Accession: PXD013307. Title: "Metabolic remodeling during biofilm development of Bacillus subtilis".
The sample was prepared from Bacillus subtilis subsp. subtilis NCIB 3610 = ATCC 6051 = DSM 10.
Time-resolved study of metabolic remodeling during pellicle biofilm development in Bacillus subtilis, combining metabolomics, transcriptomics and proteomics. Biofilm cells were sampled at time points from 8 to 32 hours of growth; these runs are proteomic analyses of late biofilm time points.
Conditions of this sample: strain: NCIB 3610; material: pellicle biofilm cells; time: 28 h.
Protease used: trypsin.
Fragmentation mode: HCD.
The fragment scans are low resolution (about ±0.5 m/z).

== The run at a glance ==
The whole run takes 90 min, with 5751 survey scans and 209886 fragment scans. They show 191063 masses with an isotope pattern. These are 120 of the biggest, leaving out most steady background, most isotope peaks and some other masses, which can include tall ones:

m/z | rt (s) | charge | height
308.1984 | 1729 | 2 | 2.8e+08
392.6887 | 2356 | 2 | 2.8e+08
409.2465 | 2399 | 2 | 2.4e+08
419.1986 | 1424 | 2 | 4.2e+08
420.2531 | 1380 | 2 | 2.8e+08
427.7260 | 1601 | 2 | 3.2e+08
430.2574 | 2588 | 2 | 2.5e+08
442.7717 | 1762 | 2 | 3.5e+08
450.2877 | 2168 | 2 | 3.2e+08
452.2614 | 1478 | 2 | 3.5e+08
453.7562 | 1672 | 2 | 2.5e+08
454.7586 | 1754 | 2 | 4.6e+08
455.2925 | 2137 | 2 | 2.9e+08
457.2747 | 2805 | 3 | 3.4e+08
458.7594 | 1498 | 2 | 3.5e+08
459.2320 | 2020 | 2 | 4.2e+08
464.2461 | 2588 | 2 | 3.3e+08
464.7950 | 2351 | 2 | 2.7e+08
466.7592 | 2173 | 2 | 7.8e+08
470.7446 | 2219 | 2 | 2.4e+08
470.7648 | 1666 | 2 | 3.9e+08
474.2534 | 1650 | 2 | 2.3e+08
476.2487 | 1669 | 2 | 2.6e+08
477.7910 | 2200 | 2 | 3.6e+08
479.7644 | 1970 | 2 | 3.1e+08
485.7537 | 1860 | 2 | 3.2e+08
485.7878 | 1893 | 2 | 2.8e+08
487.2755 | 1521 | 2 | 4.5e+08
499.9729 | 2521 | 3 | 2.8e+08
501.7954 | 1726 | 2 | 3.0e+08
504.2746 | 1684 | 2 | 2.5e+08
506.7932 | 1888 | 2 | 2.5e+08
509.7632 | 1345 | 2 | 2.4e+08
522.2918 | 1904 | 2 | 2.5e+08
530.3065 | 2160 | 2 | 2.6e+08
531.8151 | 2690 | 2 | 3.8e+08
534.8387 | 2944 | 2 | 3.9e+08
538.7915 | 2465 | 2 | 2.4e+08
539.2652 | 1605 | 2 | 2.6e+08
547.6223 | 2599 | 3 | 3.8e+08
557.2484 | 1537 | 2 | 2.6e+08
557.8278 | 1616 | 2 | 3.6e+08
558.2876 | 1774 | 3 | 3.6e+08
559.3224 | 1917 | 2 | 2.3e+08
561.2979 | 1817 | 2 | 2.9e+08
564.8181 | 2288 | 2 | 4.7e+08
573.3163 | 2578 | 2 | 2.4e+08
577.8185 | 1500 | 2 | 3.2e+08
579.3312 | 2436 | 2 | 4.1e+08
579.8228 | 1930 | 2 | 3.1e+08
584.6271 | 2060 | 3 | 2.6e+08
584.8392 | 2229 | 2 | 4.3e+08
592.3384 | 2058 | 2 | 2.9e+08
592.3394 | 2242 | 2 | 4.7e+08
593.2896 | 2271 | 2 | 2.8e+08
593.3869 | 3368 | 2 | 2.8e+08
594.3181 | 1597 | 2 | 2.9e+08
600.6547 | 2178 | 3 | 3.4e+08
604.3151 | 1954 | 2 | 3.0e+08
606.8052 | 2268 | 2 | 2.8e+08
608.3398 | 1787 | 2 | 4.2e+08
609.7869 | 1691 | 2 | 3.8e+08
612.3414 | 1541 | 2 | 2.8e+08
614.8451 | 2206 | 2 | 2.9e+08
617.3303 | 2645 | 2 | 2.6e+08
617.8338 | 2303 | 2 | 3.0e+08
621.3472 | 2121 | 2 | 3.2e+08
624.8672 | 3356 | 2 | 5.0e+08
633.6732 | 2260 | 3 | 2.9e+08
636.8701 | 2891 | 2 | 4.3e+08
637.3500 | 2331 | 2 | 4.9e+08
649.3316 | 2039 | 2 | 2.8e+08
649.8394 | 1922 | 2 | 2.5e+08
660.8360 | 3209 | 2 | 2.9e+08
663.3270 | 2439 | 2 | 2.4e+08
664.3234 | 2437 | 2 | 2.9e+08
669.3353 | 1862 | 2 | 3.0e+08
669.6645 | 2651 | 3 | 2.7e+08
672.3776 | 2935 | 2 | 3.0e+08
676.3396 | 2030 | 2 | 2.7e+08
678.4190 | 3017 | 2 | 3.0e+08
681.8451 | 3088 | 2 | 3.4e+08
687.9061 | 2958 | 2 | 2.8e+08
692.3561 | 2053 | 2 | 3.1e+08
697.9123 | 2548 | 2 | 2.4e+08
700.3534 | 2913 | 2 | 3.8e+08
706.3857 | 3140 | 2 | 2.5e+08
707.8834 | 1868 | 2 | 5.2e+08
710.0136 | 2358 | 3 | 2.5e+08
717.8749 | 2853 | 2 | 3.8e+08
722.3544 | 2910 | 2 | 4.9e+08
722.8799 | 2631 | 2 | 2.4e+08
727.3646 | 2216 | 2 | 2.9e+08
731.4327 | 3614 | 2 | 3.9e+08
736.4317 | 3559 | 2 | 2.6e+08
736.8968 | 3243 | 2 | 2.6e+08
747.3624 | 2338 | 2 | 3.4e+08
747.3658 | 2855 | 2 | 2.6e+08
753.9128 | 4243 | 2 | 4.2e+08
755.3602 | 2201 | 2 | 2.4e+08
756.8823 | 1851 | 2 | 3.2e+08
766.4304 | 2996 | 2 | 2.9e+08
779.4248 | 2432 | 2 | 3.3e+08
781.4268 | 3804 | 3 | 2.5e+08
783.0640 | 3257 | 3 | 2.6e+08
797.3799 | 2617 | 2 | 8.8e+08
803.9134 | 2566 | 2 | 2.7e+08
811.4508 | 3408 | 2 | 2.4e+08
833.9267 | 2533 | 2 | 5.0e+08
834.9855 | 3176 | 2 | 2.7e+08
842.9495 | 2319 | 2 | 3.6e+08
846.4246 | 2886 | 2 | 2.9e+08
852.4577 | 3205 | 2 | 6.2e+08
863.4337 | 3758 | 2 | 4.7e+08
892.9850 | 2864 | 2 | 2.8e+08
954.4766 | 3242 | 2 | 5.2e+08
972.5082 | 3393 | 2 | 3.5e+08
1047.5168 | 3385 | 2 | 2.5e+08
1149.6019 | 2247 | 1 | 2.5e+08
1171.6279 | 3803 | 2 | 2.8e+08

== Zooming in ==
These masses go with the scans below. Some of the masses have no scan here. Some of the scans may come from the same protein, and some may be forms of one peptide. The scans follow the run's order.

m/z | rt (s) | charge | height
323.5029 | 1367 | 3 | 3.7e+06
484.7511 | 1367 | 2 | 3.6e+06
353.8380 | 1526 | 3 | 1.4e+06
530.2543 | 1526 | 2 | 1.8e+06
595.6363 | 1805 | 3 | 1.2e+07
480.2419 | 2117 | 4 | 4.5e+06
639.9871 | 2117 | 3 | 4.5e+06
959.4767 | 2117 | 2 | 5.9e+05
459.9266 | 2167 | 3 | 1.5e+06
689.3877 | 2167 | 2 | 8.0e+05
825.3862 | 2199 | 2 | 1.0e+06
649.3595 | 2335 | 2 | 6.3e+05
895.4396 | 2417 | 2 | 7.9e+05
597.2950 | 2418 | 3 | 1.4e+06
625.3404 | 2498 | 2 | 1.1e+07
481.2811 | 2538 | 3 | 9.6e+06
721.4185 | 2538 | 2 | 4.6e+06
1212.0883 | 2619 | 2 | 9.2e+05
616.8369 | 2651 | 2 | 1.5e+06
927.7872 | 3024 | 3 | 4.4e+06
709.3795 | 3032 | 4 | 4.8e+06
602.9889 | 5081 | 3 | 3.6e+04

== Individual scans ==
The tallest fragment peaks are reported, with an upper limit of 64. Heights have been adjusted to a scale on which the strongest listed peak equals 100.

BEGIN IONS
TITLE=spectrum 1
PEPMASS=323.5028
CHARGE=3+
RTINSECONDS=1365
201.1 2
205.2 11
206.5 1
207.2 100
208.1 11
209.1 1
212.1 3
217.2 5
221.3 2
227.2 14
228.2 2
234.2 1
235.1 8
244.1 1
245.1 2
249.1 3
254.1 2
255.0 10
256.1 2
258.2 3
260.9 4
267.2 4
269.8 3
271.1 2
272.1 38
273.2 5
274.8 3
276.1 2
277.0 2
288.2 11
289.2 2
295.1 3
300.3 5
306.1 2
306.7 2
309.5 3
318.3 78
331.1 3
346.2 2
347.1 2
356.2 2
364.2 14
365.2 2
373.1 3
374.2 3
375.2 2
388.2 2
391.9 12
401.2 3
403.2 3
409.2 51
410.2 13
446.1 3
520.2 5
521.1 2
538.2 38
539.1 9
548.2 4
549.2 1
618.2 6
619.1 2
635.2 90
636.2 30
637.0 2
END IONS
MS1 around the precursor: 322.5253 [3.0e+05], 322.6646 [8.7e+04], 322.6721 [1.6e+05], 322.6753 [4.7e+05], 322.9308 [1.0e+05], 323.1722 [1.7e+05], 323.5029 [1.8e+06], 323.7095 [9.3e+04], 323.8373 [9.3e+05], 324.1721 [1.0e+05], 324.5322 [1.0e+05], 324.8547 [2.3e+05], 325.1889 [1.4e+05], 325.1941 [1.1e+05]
Candidates, best first:
1. VSFPEHPR | 0.98
Source protein: NADH dehydrogenase-like protein YutJ (yutJ, O32117)
Peak labels:
205.2 y(3)²⁺
207.2 b(4)-H2O²⁺
255.0 y(2)-NH3
272.1 y(2)
306.1 a(3)
318.3 y(5)²⁺
391.9 y(6)²⁺
409.2 y(3)
410.2 y(3) iso1
538.2 y(4)
539.1 y(4) iso1
635.2 y(5)
636.2 y(5) iso1

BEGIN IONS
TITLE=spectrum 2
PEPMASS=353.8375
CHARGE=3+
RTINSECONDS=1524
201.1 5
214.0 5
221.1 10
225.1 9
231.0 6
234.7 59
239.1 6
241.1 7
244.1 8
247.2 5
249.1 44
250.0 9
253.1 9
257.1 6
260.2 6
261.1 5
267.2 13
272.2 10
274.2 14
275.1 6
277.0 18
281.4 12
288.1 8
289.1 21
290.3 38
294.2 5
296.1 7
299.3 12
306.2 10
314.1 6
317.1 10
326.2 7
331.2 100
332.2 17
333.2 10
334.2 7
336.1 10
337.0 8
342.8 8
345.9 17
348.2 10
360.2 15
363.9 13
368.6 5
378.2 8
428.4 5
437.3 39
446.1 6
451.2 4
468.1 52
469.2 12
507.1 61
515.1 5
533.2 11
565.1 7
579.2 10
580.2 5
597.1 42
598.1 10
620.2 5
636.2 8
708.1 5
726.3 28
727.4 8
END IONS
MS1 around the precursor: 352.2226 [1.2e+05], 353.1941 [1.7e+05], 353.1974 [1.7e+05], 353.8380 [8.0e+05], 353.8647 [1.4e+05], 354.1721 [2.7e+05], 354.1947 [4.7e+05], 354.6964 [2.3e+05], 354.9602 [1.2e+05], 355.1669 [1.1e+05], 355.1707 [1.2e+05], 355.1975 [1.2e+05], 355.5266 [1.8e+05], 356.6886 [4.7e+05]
Candidates, best first:
1. WFEEHGVR | 0.95
Source protein: NADH dehydrogenase-like protein YutJ (yutJ, O32117)
Peak labels:
234.7 y(4)²⁺
257.1 y(2)-NH3
274.2 y(2)
299.3 y(5)²⁺
314.1 y(3)-NH3
331.2 y(3)
363.9 y(6)²⁺
437.3 y(7)²⁺
468.1 y(4)
469.2 y(4) iso1
597.1 y(5)
598.1 y(5) iso1
726.3 y(6)
727.4 y(6) iso1

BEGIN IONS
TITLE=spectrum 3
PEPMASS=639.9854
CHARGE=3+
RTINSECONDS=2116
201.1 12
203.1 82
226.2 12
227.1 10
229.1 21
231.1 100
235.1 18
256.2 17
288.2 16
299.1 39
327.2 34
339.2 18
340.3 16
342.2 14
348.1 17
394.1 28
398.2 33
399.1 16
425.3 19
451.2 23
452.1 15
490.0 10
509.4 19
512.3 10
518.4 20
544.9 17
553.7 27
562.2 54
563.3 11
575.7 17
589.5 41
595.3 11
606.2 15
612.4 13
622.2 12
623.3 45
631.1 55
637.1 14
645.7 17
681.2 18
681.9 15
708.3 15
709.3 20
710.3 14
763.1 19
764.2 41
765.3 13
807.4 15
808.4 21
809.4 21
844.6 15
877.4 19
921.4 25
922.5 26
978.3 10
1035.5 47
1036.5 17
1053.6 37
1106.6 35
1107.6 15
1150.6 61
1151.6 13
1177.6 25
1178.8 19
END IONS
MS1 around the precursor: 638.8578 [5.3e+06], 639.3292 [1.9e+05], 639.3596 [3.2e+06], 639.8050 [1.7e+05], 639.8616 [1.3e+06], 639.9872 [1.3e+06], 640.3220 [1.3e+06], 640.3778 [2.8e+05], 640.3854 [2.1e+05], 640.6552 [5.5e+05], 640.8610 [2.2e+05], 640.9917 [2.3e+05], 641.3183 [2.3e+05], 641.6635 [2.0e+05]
Candidates, best first:
1. TEYYALAAGTISDHHIR | 0.99
Source protein: NADH dehydrogenase-like protein YutJ (yutJ, O32117)
Peak labels:
203.1 a(2)
231.1 b(2)
288.2 y(2)
327.2 y(8)³⁺
339.2 y(5)²⁺
394.1 b(3)
425.3 y(3)
490.0 y(8)²⁺
512.3 b(10)-H2O²⁺
518.4 y(9)²⁺
553.7 y(10)²⁺
562.2 y(4)
563.3 y(4) iso1
589.5 y(11)²⁺
612.4 b(12)-H2O²⁺
645.7 y(12)²⁺
681.2 y(13)²⁺
763.1 y(14)²⁺
764.2 y(6)
765.3 y(6) iso1
844.6 y(15)²⁺
877.4 y(7)
978.3 y(8)
1035.5 y(9)
1036.5 y(9) iso1
1106.6 y(10)
1107.6 y(10) iso1
1177.6 y(11)

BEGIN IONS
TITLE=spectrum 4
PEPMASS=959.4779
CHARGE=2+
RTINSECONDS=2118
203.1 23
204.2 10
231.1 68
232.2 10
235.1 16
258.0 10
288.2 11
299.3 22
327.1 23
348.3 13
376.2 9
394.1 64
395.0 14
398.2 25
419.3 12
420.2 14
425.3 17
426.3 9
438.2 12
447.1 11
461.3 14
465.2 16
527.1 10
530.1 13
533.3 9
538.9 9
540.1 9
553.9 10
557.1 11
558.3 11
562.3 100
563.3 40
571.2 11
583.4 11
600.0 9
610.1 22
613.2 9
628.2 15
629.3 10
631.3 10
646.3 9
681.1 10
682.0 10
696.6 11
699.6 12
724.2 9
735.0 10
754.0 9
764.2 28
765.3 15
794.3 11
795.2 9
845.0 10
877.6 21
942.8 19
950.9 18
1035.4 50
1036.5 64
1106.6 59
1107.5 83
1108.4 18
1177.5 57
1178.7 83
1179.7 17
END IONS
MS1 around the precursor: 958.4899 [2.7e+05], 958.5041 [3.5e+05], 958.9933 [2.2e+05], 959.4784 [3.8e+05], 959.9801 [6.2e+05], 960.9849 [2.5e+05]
Same neutral mass as scan 3, at another charge and at about the same time. Recurring here: scan 3's y(3), y(4), y(6), y(7), y(9), y(10), y(10)²⁺ and y(11).
Candidates, best first:
1. TEYYALAAGTISDHHIR | 0.99
Source protein: NADH dehydrogenase-like protein YutJ (yutJ, O32117)
Peak labels:
203.1 a(2)
231.1 b(2)
288.2 y(2)
376.2 b(3)-H2O
394.1 b(3)
395.0 b(3) iso1
425.3 y(3)
553.9 y(10)²⁺
557.1 b(4)
562.3 y(4)
563.3 y(4) iso1
610.1 b(5)-H2O
628.2 b(5)
764.2 y(6)
765.3 y(6) iso1
794.3 b(7)-H2O
877.6 y(7)
1035.4 y(9)
1106.6 y(10)
1177.5 y(11)

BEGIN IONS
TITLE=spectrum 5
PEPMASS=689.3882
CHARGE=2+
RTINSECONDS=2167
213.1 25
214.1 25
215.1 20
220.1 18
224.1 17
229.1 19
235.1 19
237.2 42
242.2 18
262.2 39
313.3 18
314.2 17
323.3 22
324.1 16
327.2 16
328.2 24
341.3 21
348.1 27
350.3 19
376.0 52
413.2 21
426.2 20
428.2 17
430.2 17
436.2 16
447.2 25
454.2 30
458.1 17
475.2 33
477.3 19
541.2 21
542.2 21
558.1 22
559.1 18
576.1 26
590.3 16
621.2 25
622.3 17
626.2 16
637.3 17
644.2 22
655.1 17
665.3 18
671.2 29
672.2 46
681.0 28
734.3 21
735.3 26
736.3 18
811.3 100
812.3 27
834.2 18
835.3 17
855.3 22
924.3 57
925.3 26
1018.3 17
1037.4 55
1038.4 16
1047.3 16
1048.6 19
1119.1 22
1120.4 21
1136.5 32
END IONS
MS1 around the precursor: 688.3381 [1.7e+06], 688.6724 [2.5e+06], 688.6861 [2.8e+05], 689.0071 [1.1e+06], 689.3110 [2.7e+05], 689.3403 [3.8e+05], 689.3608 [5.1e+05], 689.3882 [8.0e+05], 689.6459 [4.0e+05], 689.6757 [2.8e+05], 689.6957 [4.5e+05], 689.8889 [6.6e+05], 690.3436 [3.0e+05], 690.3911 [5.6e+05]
Candidates, best first:
1. KLVLIGGGYGNMR | 0.99
Source protein: NADH dehydrogenase-like protein YutJ (yutJ, O32117)
Peak labels:
224.1 b(2)-H2O
242.2 b(2)
313.3 a(3)
341.3 b(3) or b(7)²⁺
426.2 a(4)
436.2 b(4)-H2O
454.2 b(4)
477.3 y(4)
811.3 y(8)
812.3 y(8) iso1
924.3 y(9)
925.3 y(9) iso1
1037.4 y(10)
1038.4 y(10) iso1
1136.5 y(11)

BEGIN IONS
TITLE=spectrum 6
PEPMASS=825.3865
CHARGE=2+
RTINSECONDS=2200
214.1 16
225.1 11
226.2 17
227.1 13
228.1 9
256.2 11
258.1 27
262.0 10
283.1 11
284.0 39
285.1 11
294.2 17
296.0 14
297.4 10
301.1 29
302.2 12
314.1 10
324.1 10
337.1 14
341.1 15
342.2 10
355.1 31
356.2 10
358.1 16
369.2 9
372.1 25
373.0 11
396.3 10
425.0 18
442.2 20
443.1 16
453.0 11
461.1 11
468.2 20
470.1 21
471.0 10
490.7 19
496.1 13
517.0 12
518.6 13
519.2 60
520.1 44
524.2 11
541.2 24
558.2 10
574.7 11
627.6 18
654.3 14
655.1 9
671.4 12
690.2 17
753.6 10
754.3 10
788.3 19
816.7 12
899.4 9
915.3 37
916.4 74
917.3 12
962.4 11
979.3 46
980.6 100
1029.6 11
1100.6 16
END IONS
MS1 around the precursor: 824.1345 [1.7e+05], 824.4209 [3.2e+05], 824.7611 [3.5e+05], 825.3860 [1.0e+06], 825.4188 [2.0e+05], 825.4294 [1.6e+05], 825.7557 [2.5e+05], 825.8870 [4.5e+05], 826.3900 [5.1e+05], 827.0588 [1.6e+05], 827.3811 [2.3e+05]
Candidates, best first:
1. WNGEALPESM(ox)PQFK | 0.99
Source protein: NADH dehydrogenase-like protein YutJ (yutJ, O32117)
Peak labels:
283.1 b(2)-H2O
284.0 b(2)-NH3
294.2 y(2)
301.1 b(2)
341.1 b(3)-NH3
358.1 b(3)
470.1 b(4)-NH3
519.2 y(4)
541.2 b(5)-NH3
558.2 b(5)
654.3 b(6)-NH3
671.4 b(6)
962.4 y(8)-NH3
979.3 y(8)

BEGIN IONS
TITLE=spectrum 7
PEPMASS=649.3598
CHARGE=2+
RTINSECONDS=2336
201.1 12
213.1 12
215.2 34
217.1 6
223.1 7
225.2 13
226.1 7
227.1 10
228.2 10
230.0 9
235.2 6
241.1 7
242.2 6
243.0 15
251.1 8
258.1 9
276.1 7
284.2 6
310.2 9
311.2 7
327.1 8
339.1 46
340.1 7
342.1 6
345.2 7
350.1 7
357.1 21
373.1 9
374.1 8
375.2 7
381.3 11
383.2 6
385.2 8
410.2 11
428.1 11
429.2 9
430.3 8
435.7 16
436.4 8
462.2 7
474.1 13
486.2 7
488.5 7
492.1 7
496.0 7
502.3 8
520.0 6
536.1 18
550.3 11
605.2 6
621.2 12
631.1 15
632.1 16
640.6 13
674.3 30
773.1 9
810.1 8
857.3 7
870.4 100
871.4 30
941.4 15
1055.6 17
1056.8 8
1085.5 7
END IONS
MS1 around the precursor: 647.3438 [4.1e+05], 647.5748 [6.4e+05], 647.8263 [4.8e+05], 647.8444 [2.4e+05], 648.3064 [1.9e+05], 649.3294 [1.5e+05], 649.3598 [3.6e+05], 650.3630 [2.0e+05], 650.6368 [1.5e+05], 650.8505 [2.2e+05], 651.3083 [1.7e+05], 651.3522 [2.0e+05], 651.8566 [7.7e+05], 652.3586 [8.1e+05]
Candidates, best first:
1. ELNAPVSIEAVR | 0.99
Source protein: Transcriptional regulatory protein YxdJ (yxdJ, P42421)
Peak labels:
215.2 a(2)
243.0 b(2)
327.1 y(3)-H2O
339.1 b(3)-H2O
345.2 y(3)
357.1 b(3)
410.2 b(4)-H2O
428.1 b(4)
435.7 y(8)²⁺
462.2 y(9)-H2O²⁺
474.1 y(4)
674.3 y(6)
870.4 y(8)
871.4 y(8) iso1
941.4 y(9)
1055.6 y(10)
1056.8 y(10) iso1

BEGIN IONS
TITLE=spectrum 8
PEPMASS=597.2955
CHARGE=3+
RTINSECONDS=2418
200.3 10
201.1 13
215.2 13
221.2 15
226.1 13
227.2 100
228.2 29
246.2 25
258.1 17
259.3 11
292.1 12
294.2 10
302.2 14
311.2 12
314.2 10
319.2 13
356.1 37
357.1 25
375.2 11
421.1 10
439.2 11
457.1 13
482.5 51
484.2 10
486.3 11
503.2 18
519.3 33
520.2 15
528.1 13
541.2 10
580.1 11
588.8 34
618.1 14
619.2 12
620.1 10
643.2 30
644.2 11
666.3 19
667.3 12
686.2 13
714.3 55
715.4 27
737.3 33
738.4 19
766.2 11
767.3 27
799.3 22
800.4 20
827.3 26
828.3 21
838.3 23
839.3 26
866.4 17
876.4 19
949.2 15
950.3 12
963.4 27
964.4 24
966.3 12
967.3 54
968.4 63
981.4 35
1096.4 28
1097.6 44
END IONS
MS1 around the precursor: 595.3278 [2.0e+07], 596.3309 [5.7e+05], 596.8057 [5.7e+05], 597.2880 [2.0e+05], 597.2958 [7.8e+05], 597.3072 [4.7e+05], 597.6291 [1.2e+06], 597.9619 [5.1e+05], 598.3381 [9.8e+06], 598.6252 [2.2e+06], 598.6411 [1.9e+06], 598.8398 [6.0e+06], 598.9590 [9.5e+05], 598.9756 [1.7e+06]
Candidates, best first:
1. RWNGEALPESMPQFK | 0.99
Source protein: NADH dehydrogenase-like protein YutJ (yutJ, O32117)
Peak labels:
294.2 y(2)
439.2 b(3)-H2O
457.1 b(3)
482.5 y(8)²⁺
519.3 y(4)
520.2 y(4) iso1
643.2 b(5)
644.2 b(5) iso1
686.2 a(6)
714.3 b(6)
715.4 b(6) iso1
737.3 y(6)
738.4 y(6) iso1
827.3 b(7)
866.4 y(7)
963.4 y(8)

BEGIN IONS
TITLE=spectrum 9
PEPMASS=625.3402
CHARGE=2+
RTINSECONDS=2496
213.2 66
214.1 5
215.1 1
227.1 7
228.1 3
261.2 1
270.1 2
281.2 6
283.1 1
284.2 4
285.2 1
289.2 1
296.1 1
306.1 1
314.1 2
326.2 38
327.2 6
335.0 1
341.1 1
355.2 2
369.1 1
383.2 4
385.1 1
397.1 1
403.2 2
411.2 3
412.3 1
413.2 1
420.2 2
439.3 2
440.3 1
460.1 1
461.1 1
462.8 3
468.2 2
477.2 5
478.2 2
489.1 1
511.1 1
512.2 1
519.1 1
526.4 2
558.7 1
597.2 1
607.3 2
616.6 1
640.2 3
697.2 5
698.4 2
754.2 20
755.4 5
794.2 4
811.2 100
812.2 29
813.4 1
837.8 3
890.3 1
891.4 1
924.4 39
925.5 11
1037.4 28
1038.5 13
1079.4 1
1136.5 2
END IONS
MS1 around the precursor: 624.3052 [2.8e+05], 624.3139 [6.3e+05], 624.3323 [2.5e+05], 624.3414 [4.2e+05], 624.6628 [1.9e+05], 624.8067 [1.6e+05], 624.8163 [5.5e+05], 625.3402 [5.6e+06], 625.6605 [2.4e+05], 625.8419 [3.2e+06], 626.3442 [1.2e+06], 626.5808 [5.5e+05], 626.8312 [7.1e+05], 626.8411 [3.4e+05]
Against scan 5, the neutral mass is about 128.10 Da lighter. Recurring here: that scan's y(4), y(8), y(9) and y(10). Shifted by that mass: scan 5's b(4) to 326.2 (b(3) here).
Candidates, best first:
1. LVLIGGGYGNMR | 0.99
Source protein: NADH dehydrogenase-like protein YutJ (yutJ, O32117)
Peak labels:
213.2 b(2)
326.2 b(3)
411.2 a(4)
462.8 y(9)²⁺
468.2 a(5)
477.2 y(4)
640.2 y(5)
697.2 y(6)
754.2 y(7)
794.2 y(8)-NH3
811.2 y(8)
812.2 y(8) iso1
924.4 y(9)
925.5 y(9) iso1
1037.4 y(10)
1038.5 y(10) iso1

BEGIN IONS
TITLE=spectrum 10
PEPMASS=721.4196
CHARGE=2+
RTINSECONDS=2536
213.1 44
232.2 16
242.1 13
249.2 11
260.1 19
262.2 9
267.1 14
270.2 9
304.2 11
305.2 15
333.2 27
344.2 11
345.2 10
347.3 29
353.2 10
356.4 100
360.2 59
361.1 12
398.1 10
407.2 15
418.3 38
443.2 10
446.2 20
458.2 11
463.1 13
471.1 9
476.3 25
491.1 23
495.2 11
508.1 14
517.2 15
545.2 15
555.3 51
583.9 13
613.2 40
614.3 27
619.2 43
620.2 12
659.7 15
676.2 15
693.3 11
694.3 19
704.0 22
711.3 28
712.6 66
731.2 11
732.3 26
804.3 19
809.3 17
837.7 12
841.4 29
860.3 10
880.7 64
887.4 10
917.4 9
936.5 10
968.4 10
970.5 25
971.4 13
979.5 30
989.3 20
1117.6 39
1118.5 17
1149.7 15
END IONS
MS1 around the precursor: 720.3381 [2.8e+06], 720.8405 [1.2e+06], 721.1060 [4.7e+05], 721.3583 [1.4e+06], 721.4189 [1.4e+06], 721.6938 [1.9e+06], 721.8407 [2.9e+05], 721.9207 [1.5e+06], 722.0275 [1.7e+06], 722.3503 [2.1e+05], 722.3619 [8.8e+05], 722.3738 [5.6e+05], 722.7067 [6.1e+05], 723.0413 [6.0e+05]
Candidates, best first:
1. AGFGLVADRPLIGR | 0.99
Source protein: NADH dehydrogenase-like protein YutJ (yutJ, O32117)
Peak labels:
232.2 y(2)
305.2 a(4)
333.2 b(4)
418.3 a(5)
446.2 b(5)
458.2 y(4)
517.2 a(6)
545.2 b(6)
555.3 y(5)
583.9 y(11)²⁺
694.3 y(6)-NH3
711.3 y(6)
712.6 precursor-H2O²⁺
731.2 b(8)
887.4 b(9)
1149.7 y(11)-NH3

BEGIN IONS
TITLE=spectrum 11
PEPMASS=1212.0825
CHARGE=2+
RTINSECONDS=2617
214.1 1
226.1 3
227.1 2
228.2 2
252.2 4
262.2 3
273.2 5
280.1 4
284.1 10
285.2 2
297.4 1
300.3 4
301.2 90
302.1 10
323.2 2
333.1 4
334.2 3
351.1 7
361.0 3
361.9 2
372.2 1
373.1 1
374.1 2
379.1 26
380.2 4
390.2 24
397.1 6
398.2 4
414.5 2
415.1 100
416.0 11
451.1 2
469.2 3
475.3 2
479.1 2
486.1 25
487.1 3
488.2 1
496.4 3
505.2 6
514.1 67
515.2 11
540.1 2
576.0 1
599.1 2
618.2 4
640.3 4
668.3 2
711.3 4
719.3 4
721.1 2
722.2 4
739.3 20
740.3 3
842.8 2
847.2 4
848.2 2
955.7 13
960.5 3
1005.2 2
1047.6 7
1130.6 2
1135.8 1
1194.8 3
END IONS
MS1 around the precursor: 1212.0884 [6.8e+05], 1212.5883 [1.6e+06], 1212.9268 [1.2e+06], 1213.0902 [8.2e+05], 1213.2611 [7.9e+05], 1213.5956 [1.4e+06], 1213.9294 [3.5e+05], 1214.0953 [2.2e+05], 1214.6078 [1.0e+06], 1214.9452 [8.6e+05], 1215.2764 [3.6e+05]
Candidates, best first:
1. YHNVPGAPEFTYSIQTIDQSR | 0.99
Source protein: NADH dehydrogenase-like protein YutJ (yutJ, O32117)
Peak labels:
262.2 y(2)
273.2 a(2)
284.1 b(2)-NH3
301.2 b(2)
390.2 y(3)
397.1 b(3)-H2O
415.1 b(3)
416.0 b(3) iso1
486.1 a(4)
505.2 y(4)
514.1 b(4)
515.2 b(4) iso1
618.2 y(5)
640.3 a(6)
711.3 a(7)
719.3 y(6)
722.2 b(7)-NH3
739.3 b(7)
740.3 b(7) iso1
842.8 y(14)²⁺
847.2 y(7)
848.2 y(7) iso1
955.7 y(17)²⁺
960.5 y(8)
1005.2 y(18)²⁺
1047.6 y(9)
1130.6 y(20)²⁺

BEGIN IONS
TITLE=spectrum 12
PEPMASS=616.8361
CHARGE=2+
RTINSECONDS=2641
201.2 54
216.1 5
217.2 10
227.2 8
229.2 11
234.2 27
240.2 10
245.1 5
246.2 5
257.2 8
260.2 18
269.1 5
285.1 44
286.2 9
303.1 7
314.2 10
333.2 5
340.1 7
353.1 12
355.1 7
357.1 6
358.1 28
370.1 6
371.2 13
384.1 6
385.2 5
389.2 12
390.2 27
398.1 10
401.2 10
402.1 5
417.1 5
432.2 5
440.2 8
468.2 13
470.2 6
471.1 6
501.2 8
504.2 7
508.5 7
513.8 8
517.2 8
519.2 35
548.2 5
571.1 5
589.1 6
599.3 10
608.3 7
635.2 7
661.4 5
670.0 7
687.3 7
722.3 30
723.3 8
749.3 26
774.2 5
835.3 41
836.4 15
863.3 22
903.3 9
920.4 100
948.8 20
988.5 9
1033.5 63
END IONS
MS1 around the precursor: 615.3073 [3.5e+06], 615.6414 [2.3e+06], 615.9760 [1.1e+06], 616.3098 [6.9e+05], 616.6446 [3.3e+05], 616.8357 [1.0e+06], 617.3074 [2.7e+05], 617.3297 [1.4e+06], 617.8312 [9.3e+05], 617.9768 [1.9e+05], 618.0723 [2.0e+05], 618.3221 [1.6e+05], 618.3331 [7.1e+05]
Candidates, best first:
1. GNLILSSFPER | 0.80
2. other | 0.20
Source protein: NADH dehydrogenase-like protein YutJ (yutJ, O32117), if the peptide is right
Peak labels:
257.2 a(3)
285.1 b(3)
370.1 a(4)
384.1 y(3)-NH3
398.1 b(4)
401.2 y(3)
548.2 y(4)
635.2 y(5)
722.3 y(6)
723.3 y(6) iso1
835.3 y(7)
836.4 y(7) iso1

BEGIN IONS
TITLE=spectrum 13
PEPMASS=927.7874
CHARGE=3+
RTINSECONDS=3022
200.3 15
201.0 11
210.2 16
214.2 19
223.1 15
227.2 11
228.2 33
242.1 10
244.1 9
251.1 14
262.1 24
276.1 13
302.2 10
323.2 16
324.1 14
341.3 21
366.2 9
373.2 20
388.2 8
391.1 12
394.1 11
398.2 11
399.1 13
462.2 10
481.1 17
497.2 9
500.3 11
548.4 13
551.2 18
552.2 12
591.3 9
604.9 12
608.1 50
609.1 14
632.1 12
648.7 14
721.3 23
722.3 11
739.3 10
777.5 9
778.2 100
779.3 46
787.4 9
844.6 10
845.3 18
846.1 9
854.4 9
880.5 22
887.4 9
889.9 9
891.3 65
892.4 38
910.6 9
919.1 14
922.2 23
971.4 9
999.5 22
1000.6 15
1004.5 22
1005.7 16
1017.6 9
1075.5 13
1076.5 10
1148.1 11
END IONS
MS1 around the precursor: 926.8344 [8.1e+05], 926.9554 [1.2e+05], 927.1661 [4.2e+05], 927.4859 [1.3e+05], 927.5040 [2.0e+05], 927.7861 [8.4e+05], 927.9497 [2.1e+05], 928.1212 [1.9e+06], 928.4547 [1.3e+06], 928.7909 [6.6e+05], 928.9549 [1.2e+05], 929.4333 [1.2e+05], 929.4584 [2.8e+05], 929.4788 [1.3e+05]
Candidates, best first:
1. QVLFQDREPISYDDAIIGLGC(cam)EDK | 0.99
Source protein: NADH dehydrogenase-like protein YutJ (yutJ, O32117)
Peak labels:
228.2 b(2)
244.1 y(2)-H2O
262.1 y(2)
276.1 y(4)²⁺
323.2 b(3)-H2O
391.1 y(3)
551.2 y(4)
608.1 y(5)
609.1 y(5) iso1
721.3 y(6)
722.3 y(6) iso1
739.3 b(12)²⁺
778.2 y(7) or y(14)²⁺
787.4 b(13)-H2O²⁺
854.4 b(14)²⁺
880.5 b(15)-H2O²⁺
887.4 b(7)
889.9 b(15)²⁺
891.3 y(8)
892.4 y(8) iso1
999.5 b(8)-NH3
1000.6 b(8)-NH3 iso1
1004.5 y(9)
1005.7 y(9) iso1
1075.5 y(10)
1076.5 y(10) iso1

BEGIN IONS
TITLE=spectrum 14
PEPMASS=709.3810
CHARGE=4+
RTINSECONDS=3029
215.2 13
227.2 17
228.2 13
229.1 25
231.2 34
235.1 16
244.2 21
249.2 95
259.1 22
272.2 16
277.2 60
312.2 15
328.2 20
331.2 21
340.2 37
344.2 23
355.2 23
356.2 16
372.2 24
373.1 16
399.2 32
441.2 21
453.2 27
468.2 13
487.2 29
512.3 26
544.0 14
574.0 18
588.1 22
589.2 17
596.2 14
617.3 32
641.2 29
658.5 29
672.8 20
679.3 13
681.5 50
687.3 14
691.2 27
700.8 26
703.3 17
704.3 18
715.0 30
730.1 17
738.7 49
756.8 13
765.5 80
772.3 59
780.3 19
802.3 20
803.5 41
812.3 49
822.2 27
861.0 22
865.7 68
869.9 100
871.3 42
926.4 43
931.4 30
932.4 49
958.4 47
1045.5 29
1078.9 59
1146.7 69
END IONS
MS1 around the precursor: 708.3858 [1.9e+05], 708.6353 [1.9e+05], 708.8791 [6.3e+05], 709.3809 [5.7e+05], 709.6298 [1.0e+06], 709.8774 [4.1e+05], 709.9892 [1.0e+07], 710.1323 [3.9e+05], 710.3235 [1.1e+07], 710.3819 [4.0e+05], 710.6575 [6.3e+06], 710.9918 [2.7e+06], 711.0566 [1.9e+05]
Candidates, best first:
1. LLPNQLPDDVSITLIDRNPYHC(cam)LK | 0.90
Source protein: NADH dehydrogenase-like protein YutJ (yutJ, O32117)
Peak labels:
227.2 b(2)
658.5 y(10)²⁺
679.3 b(6)
687.3 y(17)³⁺
703.3 y(5)-NH3
715.0 y(11)²⁺
765.5 y(12)²⁺
822.2 y(13)²⁺
865.7 y(14)²⁺
931.4 y(7)
1078.9 y(18)²⁺

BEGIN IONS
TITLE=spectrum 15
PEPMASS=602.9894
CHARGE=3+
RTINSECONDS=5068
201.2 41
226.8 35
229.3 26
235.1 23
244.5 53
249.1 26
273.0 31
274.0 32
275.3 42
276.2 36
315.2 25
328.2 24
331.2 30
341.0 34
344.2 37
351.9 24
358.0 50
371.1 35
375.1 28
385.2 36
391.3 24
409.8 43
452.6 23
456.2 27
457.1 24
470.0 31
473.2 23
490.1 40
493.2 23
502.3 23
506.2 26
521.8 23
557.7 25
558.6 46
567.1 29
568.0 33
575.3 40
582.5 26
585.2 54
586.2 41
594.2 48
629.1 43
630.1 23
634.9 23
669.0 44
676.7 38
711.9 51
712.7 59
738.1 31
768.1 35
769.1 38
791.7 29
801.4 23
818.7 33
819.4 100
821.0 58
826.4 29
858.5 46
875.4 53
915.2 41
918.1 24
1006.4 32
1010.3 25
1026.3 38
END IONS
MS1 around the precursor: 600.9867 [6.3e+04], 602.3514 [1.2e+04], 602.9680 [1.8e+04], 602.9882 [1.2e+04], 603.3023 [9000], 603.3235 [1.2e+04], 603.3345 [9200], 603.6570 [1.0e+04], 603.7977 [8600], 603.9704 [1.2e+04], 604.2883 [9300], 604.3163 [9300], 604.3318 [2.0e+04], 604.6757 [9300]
Candidates, best first:
1. LDVQYGDITSIDIVQK | 0.95
Source protein: NADH dehydrogenase-like protein YutJ (yutJ, O32117)
Peak labels:
201.2 a(2)
229.3 b(2)
275.3 y(2)
328.2 b(3)
452.6 b(8)²⁺ or y(8)²⁺
456.2 b(4)
676.7 y(12)²⁺

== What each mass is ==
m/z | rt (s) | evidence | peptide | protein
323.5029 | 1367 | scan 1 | VSFPEHPR | yutJ
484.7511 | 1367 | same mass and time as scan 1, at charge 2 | VSFPEHPR | yutJ
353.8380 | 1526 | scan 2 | WFEEHGVR | yutJ
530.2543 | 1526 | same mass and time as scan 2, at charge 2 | WFEEHGVR | yutJ
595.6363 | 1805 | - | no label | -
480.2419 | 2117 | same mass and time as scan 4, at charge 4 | TEYYALAAGTISDHHIR | yutJ
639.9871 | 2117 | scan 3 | TEYYALAAGTISDHHIR | yutJ
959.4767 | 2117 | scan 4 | TEYYALAAGTISDHHIR | yutJ
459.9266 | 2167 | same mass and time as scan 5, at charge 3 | KLVLIGGGYGNMR | yutJ
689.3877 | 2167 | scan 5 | KLVLIGGGYGNMR | yutJ
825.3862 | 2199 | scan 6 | WNGEALPESM(ox)PQFK | yutJ
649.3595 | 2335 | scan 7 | ELNAPVSIEAVR | yxdJ
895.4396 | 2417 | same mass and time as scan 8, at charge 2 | RWNGEALPESMPQFK | yutJ
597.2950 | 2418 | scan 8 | RWNGEALPESMPQFK | yutJ
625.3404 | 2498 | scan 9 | LVLIGGGYGNMR | yutJ
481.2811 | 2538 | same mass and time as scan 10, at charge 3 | AGFGLVADRPLIGR | yutJ
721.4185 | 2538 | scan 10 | AGFGLVADRPLIGR | yutJ
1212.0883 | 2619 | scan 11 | YHNVPGAPEFTYSIQTIDQSR | yutJ
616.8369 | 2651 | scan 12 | GNLILSSFPER (uncertain) | yutJ, if the peptide is right
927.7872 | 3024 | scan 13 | QVLFQDREPISYDDAIIGLGC(cam)EDK | yutJ
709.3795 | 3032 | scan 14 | LLPNQLPDDVSITLIDRNPYHC(cam)LK | yutJ
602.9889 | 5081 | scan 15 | LDVQYGDITSIDIVQK | yutJ

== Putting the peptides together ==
- Scans 1, 2, 3, 4, 5, 6, 8, 9, 10, 11, 13, 14 and 15: 12 peptides of NADH dehydrogenase-like protein YutJ (yutJ, O32117). These scans cover residues 3-15, 20-129, 193-200, 298-312 and 324-337 of its 355 residues. Scan 12 may belong here too.